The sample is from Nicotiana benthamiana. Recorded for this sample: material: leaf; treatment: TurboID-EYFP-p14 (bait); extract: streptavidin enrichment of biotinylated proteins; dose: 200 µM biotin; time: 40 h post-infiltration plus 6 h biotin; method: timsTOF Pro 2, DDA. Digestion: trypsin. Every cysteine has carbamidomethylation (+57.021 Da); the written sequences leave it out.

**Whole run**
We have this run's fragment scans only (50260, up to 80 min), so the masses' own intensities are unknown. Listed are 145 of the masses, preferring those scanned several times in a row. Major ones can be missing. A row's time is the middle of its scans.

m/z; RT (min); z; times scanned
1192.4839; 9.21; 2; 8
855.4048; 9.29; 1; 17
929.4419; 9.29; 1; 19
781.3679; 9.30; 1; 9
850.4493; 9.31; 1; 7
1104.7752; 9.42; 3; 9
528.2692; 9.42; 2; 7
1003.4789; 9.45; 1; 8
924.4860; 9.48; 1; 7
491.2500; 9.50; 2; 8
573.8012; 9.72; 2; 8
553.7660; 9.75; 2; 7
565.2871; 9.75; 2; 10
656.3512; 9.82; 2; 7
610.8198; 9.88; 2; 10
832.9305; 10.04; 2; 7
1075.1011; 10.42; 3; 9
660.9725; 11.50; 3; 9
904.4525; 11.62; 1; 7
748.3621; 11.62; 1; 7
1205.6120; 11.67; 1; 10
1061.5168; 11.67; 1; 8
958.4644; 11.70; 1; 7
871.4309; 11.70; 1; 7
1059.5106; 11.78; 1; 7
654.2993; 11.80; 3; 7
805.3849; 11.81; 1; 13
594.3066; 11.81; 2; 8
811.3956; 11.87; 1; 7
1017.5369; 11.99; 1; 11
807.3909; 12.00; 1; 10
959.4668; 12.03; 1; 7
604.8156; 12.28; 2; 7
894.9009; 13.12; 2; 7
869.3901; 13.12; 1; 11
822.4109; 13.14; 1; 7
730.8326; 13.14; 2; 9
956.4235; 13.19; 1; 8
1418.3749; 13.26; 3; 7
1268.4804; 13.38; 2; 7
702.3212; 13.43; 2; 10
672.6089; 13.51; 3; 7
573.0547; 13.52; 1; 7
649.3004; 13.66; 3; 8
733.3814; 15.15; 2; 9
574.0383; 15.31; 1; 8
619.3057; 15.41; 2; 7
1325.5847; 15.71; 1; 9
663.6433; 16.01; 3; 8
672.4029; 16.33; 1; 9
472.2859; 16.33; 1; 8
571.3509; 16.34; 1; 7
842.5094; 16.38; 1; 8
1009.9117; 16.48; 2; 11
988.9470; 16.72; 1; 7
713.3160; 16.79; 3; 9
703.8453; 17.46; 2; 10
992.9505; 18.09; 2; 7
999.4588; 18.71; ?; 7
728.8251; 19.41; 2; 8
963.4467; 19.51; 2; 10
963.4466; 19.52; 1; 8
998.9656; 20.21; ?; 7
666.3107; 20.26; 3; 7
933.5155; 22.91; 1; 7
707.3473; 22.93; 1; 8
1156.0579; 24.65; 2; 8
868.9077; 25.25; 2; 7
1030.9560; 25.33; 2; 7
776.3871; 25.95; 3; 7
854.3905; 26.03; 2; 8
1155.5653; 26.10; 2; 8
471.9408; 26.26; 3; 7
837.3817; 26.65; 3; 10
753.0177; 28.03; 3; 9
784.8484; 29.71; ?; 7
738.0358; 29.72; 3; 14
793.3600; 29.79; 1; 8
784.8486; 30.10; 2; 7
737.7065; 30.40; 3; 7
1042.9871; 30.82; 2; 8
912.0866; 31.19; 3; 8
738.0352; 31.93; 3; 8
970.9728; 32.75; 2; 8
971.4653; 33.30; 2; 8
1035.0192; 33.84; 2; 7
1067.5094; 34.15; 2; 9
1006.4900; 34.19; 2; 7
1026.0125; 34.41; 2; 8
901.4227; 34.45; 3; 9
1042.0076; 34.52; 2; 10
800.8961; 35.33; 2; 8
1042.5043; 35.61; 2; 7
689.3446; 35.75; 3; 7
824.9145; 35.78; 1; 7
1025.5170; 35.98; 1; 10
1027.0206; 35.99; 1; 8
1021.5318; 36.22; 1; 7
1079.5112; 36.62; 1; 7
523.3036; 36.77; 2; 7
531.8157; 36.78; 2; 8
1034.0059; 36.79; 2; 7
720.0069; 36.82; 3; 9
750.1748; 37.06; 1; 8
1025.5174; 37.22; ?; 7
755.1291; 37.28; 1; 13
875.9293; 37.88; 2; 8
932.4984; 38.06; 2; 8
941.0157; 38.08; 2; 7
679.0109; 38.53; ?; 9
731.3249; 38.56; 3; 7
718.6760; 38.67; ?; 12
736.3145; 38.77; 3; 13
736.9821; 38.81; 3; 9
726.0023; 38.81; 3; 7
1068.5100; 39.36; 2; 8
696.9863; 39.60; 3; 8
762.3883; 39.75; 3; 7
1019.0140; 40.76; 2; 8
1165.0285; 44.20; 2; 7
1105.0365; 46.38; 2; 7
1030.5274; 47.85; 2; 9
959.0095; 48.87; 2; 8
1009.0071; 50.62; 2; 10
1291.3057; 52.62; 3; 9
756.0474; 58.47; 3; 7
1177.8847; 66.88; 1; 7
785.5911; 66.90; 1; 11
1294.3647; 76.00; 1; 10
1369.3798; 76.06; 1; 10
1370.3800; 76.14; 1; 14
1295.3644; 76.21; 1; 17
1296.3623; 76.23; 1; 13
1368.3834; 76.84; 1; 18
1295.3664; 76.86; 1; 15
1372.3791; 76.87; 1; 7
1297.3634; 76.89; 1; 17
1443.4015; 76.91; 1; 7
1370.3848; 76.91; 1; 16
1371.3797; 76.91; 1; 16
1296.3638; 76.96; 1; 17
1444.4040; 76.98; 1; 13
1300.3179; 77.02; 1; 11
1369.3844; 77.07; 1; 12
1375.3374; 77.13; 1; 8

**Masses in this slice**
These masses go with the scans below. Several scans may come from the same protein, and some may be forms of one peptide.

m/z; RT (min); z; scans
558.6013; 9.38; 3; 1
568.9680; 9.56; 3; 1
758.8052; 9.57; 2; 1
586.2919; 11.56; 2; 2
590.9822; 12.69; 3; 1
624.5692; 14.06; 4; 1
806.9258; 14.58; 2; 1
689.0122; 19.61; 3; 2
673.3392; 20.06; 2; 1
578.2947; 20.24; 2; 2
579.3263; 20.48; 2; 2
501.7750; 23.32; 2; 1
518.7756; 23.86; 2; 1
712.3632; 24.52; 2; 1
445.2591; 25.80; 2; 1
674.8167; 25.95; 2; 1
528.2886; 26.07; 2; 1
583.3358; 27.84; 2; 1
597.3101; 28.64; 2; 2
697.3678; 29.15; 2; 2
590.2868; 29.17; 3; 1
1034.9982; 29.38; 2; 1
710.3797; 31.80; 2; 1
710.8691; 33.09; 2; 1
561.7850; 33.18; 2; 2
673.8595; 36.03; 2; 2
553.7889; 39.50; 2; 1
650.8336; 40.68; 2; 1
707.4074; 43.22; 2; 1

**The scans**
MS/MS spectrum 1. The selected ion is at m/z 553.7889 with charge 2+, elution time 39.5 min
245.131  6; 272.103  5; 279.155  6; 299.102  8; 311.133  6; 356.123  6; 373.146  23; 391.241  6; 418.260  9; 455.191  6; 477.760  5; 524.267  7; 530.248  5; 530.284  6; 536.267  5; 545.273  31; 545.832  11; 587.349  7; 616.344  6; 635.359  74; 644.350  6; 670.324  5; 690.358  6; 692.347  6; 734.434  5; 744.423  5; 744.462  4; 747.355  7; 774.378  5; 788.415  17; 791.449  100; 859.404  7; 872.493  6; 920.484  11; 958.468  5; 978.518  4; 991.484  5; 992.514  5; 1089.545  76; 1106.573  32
Fragment assignments: 245.131: int(PF); 373.146: b3; 391.241: y3; 545.273: parent-NH3 2+; 635.359: y5; 734.434: y6; 791.449: y7; 920.484: y8; 1106.573: parent
Sequence: WEGVPFIMK, very high, 99%

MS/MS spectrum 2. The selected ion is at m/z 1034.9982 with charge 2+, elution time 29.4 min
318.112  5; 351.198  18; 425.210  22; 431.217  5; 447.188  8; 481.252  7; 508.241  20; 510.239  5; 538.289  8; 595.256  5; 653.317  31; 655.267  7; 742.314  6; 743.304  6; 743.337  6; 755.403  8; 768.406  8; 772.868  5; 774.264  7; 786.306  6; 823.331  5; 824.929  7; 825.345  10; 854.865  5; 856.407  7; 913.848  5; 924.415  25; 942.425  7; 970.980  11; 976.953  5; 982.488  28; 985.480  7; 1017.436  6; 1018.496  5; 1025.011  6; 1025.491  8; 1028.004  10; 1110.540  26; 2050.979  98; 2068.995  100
Fragment assignments: 425.210: y3; 447.188: int(GLEM(+15.99)); 538.289: y4; 653.317: y5; 772.868: y13 2+; 970.980: y17 2+; 982.488: y8; 1110.540: y9
Sequence: KPGLEM(+15.99)STVQSELDLSYR, moderate, 70% or something else, very low, 30%

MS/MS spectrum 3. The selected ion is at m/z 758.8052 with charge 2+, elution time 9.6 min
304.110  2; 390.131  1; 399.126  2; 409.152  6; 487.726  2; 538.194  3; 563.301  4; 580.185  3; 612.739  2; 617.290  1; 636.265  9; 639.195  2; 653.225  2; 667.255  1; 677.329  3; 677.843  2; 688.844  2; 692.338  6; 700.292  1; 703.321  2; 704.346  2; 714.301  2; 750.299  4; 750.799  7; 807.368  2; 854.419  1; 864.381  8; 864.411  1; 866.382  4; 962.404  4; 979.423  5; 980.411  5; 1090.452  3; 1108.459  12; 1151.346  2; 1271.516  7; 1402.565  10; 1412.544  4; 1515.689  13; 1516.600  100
Fragment assignments: 390.131: int(EEM); 409.152: b3; 538.194: b4; 563.301: y4; 636.265: y10 2+; 653.225: b5; 692.338: y5; 750.299: parent-NH3 2+; 750.799: parent-NH3 2+ iso1; 807.368: y6; 864.381: y7; 962.404: y8-NH3; 979.423: y8; 1090.452: y9-H2O; 1108.459: y9; 1271.516: y10; 1402.565: y11; 1516.600: parent
Sequence: NMYEDGDEEMKR, very high, 99%

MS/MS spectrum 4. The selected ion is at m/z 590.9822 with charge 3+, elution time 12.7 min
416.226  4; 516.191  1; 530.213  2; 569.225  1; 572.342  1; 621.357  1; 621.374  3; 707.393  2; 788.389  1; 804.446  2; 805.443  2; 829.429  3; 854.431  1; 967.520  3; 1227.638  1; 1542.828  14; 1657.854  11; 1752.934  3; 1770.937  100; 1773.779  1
Fragment assignments: 416.226: y4; 530.213: b5; 621.374: y11 2+; 707.393: y6; 804.446: y7; 829.429: y15 2+; 854.431: b8; 967.520: b9; 1227.638: b11; 1542.828: y14; 1657.854: y15
Sequence: IDDGEVKPIPYKPGSR, very high, 99%

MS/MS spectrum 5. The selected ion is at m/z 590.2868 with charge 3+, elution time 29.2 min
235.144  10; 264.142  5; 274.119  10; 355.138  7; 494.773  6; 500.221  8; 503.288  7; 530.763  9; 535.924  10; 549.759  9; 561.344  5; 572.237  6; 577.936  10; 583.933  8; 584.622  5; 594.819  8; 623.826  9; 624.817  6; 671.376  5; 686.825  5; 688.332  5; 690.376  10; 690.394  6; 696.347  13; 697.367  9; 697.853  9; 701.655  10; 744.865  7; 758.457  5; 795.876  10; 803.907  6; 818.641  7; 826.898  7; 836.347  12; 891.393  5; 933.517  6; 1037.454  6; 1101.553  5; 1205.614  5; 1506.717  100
Fragment assignments: 235.144: a2; 274.119: int(WS); 584.622: parent-NH3 3+; 671.376: y6-H2O; 696.347: y12 2+; 744.865: y13-H2O 2+; 836.347: b7; 933.517: y8; 1101.553: y10-NH3; 1205.614: y11; 1506.717: y13
Sequence: YVDWSANMLEGEVKK, high, 90%

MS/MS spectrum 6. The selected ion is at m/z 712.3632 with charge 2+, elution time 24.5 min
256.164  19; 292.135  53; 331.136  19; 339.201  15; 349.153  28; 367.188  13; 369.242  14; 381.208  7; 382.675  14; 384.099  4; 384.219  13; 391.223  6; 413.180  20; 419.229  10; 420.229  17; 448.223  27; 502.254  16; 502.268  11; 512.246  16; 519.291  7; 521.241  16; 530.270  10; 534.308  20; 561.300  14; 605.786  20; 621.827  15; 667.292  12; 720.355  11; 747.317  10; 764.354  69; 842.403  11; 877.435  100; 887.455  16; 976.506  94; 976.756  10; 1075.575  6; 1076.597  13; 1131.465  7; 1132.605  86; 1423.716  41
Fragment assignments: 256.164: int(GVV); 292.135: b2; 331.136: b3-H2O; 349.153: b3; 382.675: y6 2+; 448.223: b4; 521.241: y4-NH3; 530.270: b5-NH3; 621.827: y11-H2O 2+; 667.292: y5; 747.317: y6-NH3; 764.354: y6; 877.435: y7; 976.506: y8; 1075.575: y9; 1132.605: y10; 1423.716: parent
Sequence: YQGVVIPEAYER, very high, 99%

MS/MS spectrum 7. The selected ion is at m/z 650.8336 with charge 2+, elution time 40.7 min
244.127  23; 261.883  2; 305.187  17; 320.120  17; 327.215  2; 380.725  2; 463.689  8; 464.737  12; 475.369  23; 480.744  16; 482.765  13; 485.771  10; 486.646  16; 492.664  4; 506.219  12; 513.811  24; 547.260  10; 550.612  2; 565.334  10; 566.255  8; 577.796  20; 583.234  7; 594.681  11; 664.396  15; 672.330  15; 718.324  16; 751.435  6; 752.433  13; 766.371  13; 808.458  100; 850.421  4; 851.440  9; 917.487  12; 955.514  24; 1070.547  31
Fragment assignments: 244.127: int(GSV); 305.187: y3; 565.334: y5; 664.396: y6; 718.324: b7-H2O; 751.435: y7; 808.458: y8; 955.514: y9; 1070.547: y10
Sequence: VMDFGSVFLASK, very high, 99%

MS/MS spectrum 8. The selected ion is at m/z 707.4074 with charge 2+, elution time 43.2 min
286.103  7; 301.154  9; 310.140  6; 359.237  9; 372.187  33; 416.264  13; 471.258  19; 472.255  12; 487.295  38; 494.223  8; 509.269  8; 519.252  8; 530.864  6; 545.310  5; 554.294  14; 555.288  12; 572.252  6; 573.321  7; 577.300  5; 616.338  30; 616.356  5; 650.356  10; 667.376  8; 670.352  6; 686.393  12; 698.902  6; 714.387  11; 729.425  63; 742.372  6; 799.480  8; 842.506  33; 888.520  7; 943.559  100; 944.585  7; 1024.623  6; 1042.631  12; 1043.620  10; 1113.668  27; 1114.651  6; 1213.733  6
Fragment assignments: 301.154: b3; 359.237: y3; 372.187: b4; 416.264: y4; 471.258: b5; 487.295: y5; 554.294: b6-H2O; 555.288: b6-NH3; 616.338: y6; 667.376: b7-H2O; 698.902: parent-NH3 2+; 729.425: y7; 842.506: y8; 943.559: y9; 1024.623: y10-H2O; 1042.631: y10; 1113.668: y11
Sequence: SNVAVTLLEAGLAR, very high, 99%

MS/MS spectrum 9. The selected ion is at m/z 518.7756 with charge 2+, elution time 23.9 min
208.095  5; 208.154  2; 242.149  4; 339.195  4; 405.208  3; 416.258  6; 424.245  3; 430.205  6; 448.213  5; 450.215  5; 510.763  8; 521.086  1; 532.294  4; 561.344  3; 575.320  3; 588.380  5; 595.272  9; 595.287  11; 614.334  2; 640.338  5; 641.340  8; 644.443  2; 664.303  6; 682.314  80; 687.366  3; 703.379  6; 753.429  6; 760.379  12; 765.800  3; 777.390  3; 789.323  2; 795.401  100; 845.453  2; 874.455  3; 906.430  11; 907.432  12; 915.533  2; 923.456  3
Fragment assignments: 242.149: b2; 430.205: y4-H2O; 448.213: y4; 595.287: y5; 664.303: y6-H2O; 682.314: y6; 777.390: y7-H2O; 795.401: y7; 906.430: y8-NH3; 907.432: y8-NH3 iso1; 923.456: y8
Sequence: LQISFGTDR, very high, 99%

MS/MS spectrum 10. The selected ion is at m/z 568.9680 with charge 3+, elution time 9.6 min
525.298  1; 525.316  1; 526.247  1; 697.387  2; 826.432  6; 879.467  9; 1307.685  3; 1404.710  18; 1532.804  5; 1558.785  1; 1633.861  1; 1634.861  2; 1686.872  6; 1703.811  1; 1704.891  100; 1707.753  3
Fragment assignments: 525.316: y4; 526.247: int(PGLEE); 697.387: b7; 826.432: b8; 879.467: y7; 1404.710: y12; 1532.804: y13; 1558.785: b14; 1633.861: y14; 1634.861: y14 iso1; 1704.891: parent
Sequence: ATKPGLEEPQEQIHK, very high, 99%

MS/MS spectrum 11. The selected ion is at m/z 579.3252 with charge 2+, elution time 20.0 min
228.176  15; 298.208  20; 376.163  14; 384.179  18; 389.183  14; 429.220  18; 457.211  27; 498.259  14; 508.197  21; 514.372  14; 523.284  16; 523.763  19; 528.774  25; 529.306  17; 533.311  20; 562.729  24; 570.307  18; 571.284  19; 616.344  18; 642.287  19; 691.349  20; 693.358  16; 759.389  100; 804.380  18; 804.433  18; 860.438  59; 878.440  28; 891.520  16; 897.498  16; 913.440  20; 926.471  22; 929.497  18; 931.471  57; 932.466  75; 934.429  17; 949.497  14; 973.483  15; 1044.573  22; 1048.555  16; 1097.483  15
Fragment assignments: 298.208: b3; 529.306: y5-H2O; 759.389: y7; 860.438: y8; 931.471: y9; 1044.573: y10
Sequence: ILATPDLEASK, low, 45% or LLATPDLEASK, low, 45%
I/L variants: identical fragment masses.

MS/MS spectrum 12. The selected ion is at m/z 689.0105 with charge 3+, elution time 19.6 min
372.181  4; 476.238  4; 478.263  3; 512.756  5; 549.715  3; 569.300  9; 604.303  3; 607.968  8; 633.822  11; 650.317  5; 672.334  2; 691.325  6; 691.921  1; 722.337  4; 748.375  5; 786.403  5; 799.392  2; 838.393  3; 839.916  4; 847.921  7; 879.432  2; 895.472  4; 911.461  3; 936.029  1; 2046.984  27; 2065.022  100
Fragment assignments: 372.181: b3; 476.238: y4; 512.756: y8 2+; 569.300: y9 2+; 604.303: y5; 607.968: y15 3+; 633.822: y10 2+; 691.325: y11 2+; 786.403: b13-H2O 2+; 799.392: b7; 895.472: y7; 911.461: y15 2+; 2065.022: parent
Sequence: DKQQALDELEKYQTEAR, very high, 99%

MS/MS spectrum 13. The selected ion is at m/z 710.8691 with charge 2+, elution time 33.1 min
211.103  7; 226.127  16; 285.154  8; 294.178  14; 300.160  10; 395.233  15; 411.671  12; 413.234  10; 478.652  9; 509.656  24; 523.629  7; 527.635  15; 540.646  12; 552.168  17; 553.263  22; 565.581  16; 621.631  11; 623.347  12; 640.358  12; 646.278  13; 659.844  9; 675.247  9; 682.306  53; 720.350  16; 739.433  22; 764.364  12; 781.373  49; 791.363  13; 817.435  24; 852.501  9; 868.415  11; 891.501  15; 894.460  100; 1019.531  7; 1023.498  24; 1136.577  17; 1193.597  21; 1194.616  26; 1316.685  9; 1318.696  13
Fragment assignments: 285.154: b3; 553.263: y5; 623.347: b6-NH3; 640.358: b6; 682.306: y6; 739.433: b7; 781.373: y7; 894.460: y8; 1023.498: y9; 1136.577: y10; 1193.597: y11
Sequence: NLGLELVEN(+0.98)GYAK, high, 90%

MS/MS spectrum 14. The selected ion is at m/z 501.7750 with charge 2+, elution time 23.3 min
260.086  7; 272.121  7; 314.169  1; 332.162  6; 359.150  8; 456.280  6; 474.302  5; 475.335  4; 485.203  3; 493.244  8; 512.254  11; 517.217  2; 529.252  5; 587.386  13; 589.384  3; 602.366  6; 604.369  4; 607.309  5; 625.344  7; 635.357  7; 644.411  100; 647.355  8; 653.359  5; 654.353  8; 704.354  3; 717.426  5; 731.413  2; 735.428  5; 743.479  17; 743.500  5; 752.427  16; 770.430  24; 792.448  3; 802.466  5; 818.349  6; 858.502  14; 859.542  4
Fragment assignments: 260.086: b3; 272.121: int(GDV); 359.150: b4; 474.302: y4; 529.252: b6; 587.386: y5; 644.411: y6; 743.479: y7; 858.502: y8
Sequence: SGDVGLSVLR, high, 90%

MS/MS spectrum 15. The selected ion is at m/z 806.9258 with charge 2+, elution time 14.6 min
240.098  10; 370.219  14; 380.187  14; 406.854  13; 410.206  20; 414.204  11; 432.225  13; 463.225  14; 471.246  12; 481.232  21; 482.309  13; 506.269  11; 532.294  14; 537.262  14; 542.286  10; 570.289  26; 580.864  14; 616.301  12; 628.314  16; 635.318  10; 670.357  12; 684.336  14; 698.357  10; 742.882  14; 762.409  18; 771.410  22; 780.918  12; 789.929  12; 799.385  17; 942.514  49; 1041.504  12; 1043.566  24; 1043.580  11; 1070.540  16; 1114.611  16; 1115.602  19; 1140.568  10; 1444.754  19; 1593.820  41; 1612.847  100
Fragment assignments: 482.309: y4; 570.289: b7; 670.357: y13-H2O 2+; 684.336: b14 2+; 762.409: y15-H2O 2+; 771.410: y15 2+; 942.514: y8; 1043.566: y9; 1114.611: y10; 1444.754: y14; 1612.847: parent
Sequence: APSAATATGFQQVHVK, high, 90%

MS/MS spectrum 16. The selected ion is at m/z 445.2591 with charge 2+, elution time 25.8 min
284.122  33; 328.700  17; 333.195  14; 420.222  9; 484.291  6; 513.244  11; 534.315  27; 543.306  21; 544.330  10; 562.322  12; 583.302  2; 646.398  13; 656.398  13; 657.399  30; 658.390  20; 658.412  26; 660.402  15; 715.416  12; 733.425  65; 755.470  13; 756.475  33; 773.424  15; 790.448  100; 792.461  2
Fragment assignments: 333.195: y2; 420.222: y3; 646.398: y5; 715.416: y6-H2O; 733.425: y6; 773.424: y7-NH3; 790.448: y7
Sequence: VGSIISWK, very high, 99%

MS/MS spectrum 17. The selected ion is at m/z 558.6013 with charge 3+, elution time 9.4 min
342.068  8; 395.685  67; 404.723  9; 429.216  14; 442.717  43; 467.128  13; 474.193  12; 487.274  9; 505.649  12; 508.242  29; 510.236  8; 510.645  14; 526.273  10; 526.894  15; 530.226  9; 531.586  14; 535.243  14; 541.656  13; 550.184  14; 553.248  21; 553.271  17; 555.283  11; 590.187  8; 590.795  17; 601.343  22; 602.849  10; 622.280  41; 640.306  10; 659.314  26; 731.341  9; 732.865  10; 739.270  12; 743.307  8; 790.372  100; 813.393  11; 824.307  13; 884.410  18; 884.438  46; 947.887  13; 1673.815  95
Fragment assignments: 395.685: y8 2+; 442.717: b10 2+; 487.274: b5; 508.242: y11 2+; 535.243: y5; 622.280: y6; 640.306: b15-H2O 2+; 659.314: b7; 790.372: y8; 813.393: b9; 884.438: b10
Sequence: KVGMADGPGAPASGTDSR, high, 90%

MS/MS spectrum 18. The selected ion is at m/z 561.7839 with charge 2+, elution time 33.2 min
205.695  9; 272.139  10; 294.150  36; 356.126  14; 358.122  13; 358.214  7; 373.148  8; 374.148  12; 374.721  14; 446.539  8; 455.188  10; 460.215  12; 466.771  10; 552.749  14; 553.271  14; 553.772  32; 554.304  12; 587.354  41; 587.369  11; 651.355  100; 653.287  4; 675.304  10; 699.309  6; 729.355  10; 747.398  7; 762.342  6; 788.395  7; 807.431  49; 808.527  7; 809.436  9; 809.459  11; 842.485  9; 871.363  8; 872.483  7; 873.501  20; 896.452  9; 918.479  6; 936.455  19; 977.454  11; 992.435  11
Relative to scan 1, the neutral mass is about 15.99 Da heavier. The peaks in common include scan 1's b3. Moved by the same mass: that scan's y5 to 651.355, y7 to 807.431.
Fragment assignments: 294.150: y2; 358.214: int(PFI); 373.148: b3; 553.271: parent-NH3 2+; 554.304: y4; 587.354: y5-CH4SO; 651.355: y5; 807.431: y7; 918.479: y8-H2O
Sequence: WEGVPFIM(+15.99)K, very high, 99%

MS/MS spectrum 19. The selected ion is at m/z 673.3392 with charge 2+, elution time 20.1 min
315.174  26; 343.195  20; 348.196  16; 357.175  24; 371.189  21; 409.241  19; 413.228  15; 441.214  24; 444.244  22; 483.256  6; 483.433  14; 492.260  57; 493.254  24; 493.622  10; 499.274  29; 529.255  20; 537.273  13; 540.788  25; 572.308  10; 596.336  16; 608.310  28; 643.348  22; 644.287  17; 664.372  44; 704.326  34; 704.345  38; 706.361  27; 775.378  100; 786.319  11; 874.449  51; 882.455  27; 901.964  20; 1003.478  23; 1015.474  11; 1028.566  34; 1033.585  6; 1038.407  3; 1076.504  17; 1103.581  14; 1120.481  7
Fragment assignments: 343.195: b4; 492.260: y4; 529.255: y10-NH3 2+; 704.345: y6; 775.378: y7; 874.449: y8; 1003.478: y9
Sequence: ASIAEVAPDPYGR, high, 90%

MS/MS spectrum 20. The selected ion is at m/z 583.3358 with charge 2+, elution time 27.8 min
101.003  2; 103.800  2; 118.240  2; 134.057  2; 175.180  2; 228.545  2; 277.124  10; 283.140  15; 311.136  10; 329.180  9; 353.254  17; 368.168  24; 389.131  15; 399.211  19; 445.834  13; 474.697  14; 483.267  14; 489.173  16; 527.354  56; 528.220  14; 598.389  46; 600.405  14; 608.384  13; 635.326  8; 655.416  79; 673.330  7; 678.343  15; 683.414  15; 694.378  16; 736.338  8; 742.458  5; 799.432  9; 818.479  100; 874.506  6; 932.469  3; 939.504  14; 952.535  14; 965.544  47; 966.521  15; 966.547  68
Fragment assignments: 311.136: int(FY); 483.267: y9 2+; 527.354: y5; 598.389: y6; 655.416: y7; 818.479: y8; 965.544: y9
Sequence: TVFYGAPAVIK, very high, 99%

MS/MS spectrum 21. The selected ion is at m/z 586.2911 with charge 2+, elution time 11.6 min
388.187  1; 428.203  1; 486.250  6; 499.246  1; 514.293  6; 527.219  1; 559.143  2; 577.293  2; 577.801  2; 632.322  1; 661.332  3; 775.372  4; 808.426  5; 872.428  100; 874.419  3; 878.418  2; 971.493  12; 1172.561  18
Fragment assignments: 388.187: y6 2+; 428.203: y7-NH3 2+; 486.250: y8 2+; 514.293: y4; 577.293: parent-H2O 2+; 661.332: y5; 775.372: y6; 808.426: y7-CH4SO; 872.428: y7; 971.493: y8
Sequence: EAVPNM(+15.99)PLER, very high, 99%

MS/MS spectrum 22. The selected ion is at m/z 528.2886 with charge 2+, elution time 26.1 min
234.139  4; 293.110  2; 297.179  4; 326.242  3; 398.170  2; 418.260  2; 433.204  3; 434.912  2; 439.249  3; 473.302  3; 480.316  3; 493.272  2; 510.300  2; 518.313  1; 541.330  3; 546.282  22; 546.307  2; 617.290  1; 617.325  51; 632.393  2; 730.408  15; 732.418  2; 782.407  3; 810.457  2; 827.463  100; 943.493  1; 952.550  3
Fragment assignments: 433.204: y3; 546.282: y4; 617.325: y5; 730.408: y6; 827.463: y7
Sequence: LDPLALEER, very high, 99%

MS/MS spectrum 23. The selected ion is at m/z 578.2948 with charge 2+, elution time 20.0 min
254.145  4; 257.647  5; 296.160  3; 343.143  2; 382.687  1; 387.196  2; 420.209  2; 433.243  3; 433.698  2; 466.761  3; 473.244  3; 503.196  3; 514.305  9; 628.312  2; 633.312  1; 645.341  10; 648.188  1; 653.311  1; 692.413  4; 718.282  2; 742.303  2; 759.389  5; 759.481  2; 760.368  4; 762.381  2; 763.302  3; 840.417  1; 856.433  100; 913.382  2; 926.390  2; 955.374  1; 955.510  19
Relative to scan 21, this peptide measures about 15.99 Da lighter. The peaks in common include that scan's y4. Shifted by that mass: that scan's y5 to 645.341, y6 to 759.389, y7 to 856.433, y8 to 955.510.
Fragment assignments: 343.143: int(PNM); 420.209: y7-NH3 2+; 514.305: y4; 628.312: y5-NH3; 645.341: y5; 759.389: y6; 856.433: y7; 955.510: y8
Sequence: EAVPNMPLER, very high, 99%

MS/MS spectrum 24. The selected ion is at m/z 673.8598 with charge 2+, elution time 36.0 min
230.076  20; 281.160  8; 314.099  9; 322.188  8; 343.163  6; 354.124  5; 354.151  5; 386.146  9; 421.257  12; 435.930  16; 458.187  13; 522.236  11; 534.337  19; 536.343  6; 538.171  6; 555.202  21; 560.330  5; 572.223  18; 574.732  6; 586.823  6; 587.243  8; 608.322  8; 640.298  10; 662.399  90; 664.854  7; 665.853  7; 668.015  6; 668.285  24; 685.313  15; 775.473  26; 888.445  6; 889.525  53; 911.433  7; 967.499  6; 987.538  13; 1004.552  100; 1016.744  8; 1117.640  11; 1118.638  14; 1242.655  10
Fragment assignments: 230.076: b2; 322.188: y2; 343.163: b3; 421.257: y3; 458.187: b4; 534.337: y4; 555.202: b5-NH3; 572.223: b5; 662.399: y5; 664.854: parent-H2O 2+; 668.285: b6-NH3; 685.313: b6; 775.473: y6; 889.525: y7; 987.538: y8-NH3; 1004.552: y8; 1117.640: y9; 1118.638: y9 iso1
Sequence: DNIDNIQIVFR, very high, 99%

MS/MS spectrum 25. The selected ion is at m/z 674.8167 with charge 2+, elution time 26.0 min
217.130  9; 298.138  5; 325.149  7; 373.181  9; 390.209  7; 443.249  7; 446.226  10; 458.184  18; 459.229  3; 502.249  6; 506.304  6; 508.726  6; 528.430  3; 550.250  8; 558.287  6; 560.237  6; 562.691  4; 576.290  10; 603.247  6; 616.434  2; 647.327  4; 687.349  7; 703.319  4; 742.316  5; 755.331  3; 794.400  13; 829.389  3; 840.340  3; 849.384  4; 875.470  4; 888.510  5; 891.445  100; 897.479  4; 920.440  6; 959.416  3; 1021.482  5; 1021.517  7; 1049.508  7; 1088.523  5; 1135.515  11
Fragment assignments: 373.181: y3-NH3; 390.209: y3; 446.226: y7 2+; 458.184: b5; 558.287: y4-H2O; 576.290: y4; 647.327: y5; 755.331: b8-H2O; 794.400: y6; 891.445: y7; 959.416: b9; 1135.515: y9
Sequence: GGVDEPFAWQSR, very high, 99%

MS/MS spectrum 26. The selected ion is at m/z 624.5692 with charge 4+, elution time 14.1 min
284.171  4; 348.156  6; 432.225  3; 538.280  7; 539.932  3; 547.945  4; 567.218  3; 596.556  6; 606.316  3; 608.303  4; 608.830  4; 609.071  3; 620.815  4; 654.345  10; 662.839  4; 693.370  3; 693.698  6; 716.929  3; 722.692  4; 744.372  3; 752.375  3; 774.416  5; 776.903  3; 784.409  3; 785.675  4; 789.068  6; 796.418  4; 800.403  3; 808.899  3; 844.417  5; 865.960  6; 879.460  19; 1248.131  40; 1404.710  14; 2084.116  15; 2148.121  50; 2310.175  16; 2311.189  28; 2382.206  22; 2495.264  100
Fragment assignments: 284.171: y2; 348.156: b3; 654.345: y5; 744.372: b14 2+; 800.403: b15-NH3 2+; 808.899: b15 2+; 844.417: b8-H2O; 865.960: y15 2+; 879.460: y7; 1248.131: parent 2+; 1404.710: y12; 2084.116: y19-CH4SO; 2148.121: y19; 2311.189: y20; 2382.206: y21; 2495.264: parent
Sequence: (+42.01)-AAYAAM(+15.99)KPTKPGLEEPQEQIHK, high, 90%

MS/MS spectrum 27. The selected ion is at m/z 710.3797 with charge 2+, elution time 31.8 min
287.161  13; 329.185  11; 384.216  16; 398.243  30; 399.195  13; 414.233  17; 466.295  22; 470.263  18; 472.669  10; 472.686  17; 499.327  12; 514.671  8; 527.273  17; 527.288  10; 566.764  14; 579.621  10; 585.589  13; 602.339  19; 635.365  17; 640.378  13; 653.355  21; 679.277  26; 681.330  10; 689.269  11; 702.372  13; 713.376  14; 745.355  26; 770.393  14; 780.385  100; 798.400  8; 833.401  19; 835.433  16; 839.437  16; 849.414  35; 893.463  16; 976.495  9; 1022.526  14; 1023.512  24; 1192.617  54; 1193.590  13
Relative to scan 13, the neutral mass is about 0.98 Da lighter. Moved by the same mass: scan 13's y6 to 681.330, y7 to 780.385, y8 to 893.463, y9 to 1022.526, y11 to 1192.617.
Fragment assignments: 398.243: b4; 527.288: b5; 640.378: b6; 653.355: y12 2+; 681.330: y6; 780.385: y7; 893.463: y8; 1022.526: y9; 1192.617: y11
Sequence: NLGLELVENGYAK, very high, 99%

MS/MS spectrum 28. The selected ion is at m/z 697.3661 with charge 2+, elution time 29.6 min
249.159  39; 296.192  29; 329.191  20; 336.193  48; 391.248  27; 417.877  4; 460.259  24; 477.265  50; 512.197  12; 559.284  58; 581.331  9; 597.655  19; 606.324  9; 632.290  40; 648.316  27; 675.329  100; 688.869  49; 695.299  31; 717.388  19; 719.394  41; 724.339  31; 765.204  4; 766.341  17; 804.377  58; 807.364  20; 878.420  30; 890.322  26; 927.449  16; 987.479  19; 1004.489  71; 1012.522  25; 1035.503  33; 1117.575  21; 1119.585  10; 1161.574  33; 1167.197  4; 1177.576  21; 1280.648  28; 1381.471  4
Fragment assignments: 249.159: a2; 477.265: b4; 559.284: y10 2+; 675.329: y6; 719.394: b6; 804.377: y7; 987.479: y9-NH3; 1004.489: y9; 1117.575: y10; 1280.648: y11
Sequence: IYLSLEGVDQEK, very high, 99%

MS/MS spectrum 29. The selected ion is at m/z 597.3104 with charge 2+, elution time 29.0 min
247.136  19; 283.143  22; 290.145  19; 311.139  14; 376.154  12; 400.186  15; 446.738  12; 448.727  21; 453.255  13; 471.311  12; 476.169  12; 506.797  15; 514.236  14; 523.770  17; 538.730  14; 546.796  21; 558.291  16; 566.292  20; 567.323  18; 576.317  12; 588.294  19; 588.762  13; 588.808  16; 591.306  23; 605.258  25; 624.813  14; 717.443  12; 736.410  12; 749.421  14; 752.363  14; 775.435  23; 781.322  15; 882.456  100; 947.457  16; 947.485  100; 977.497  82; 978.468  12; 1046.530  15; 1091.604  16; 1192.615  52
Fragment assignments: 588.808: parent-NH3 2+; 591.306: y5; 775.435: y7; 947.485: y9
Sequence: VFGDALDSITR, high, 90%

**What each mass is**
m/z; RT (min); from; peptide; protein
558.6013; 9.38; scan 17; KVGMADGPGAPASGTDSR; Ribonuclease (A0A1U7WAW0)
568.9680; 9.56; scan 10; ATKPGLEEPQEQIHK; a variant or close relative of 40S ribosomal protein S20-2-like (A0A1U7WA25)
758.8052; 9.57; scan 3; NMYEDGDEEMKR; Calcyclin-binding protein (A0A1U7X339)
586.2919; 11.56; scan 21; EAVPNM(+15.99)PLER; rpl14
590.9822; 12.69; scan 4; IDDGEVKPIPYKPGSR; Glucose-6-phosphate 1-dehydrogenase (O65855)
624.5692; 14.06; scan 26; (+42.01)-AAYAAM(+15.99)KPTKPGLEEPQEQIHK; 40S ribosomal protein S20-2-like (A0A1U7WA25)
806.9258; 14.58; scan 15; APSAATATGFQQVHVK; 2-oxoglutarate dehydrogenase, mitochondrial (A0A1U7YGN8)
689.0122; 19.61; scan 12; DKQQALDELEKYQTEAR; Ribonuclease (A0A1U7WAW0)
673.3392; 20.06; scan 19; ASIAEVAPDPYGR; a variant or close relative of Ribonuclease (A0A1U7WAW0)
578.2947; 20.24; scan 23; EAVPNMPLER; rpl14
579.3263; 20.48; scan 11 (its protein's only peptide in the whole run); ILATPDLEASK (I or L uncertain); Pectinesterase (A0A1U7WP27) (rests on one peptide)
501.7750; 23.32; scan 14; SGDVGLSVLR; Imidazole glycerol phosphate synthase hisHF (A0A1U7W5W6)
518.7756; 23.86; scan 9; LQISFGTDR; a variant or close relative of Ribonuclease (A0A1U7WAW0)
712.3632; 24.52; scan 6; YQGVVIPEAYER; Glucose-6-phosphate 1-dehydrogenase (O65855)
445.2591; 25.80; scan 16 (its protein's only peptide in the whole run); VGSIISWK; Kirola-like (A0A1S3Y166) (rests on one peptide)
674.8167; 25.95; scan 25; GGVDEPFAWQSR; Ribonuclease (A0A1U7WAW0)
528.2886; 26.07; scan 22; LDPLALEER; 2-oxoglutarate dehydrogenase, mitochondrial (A0A1U7YGN8)
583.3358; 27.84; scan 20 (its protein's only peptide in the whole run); TVFYGAPAVIK; Translocon-associated protein subunit beta-like (A0A1U7VZJ0) (rests on one peptide)
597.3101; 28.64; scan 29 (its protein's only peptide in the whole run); VFGDALDSITR; Spliceosome-associated protein 49 isoform X1 (A0A1U7VJV0) (rests on one peptide)
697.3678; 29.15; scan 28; IYLSLEGVDQEK; Calcyclin-binding protein (A0A1U7X339)
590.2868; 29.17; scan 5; YVDWSANMLEGEVKK; Ribonuclease (A0A1U7WAW0)
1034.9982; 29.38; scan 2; KPGLEM(+15.99)STVQSELDLSYR (uncertain); Glucose-6-phosphate 1-dehydrogenase (O65855), if the peptide is right
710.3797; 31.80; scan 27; NLGLELVENGYAK; Ribonuclease (A0A1U7WAW0)
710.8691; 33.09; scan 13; NLGLELVEN(+0.98)GYAK; Ribonuclease (A0A1U7WAW0)
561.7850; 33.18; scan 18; WEGVPFIM(+15.99)K; Glucose-6-phosphate 1-dehydrogenase (O65855)
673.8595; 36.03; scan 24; DNIDNIQIVFR; Glucose-6-phosphate 1-dehydrogenase (O65855)
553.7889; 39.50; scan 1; WEGVPFIMK; Glucose-6-phosphate 1-dehydrogenase (O65855)
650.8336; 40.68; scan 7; VMDFGSVFLASK; Ribonuclease (A0A1U7WAW0)
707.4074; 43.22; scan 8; SNVAVTLLEAGLAR; Ribonuclease (A0A1U7WAW0)

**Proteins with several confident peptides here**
- Scans 1, 4, 6, 18 and 24: 4 peptides of Glucose-6-phosphate 1-dehydrogenase (LOC107831534, O65855, Nicotiana tabacum). These scans cover residues 235-245, 345-353, 425-436 and 469-484 of its 511 residues. Scan 2 may belong here too.
- Scans 3 and 28: 2 peptides of Calcyclin-binding protein (LOC104233551, A0A1U7X339, Nicotiana sylvestris). These scans cover residues 86-97 and 186-197 of its 219 residues.
- Scans 5, 7, 8, 9, 12, 13, 17, 19, 25 and 27: 9 peptides of Ribonuclease (LOC104225617, A0A1U7WAW0, Nicotiana sylvestris) or of its close relatives.
- Scans 10 and 26: 2 peptides of 40S ribosomal protein S20-2-like (LOC104222031, A0A1U7WA25, Nicotiana sylvestris) or of its close relatives.
- Scans 15 and 22: 2 peptides of 2-oxoglutarate dehydrogenase, mitochondrial (LOC104244628, A0A1U7YGN8, Nicotiana sylvestris). These scans cover residues 138-146 and 986-1001 of its 1020 residues.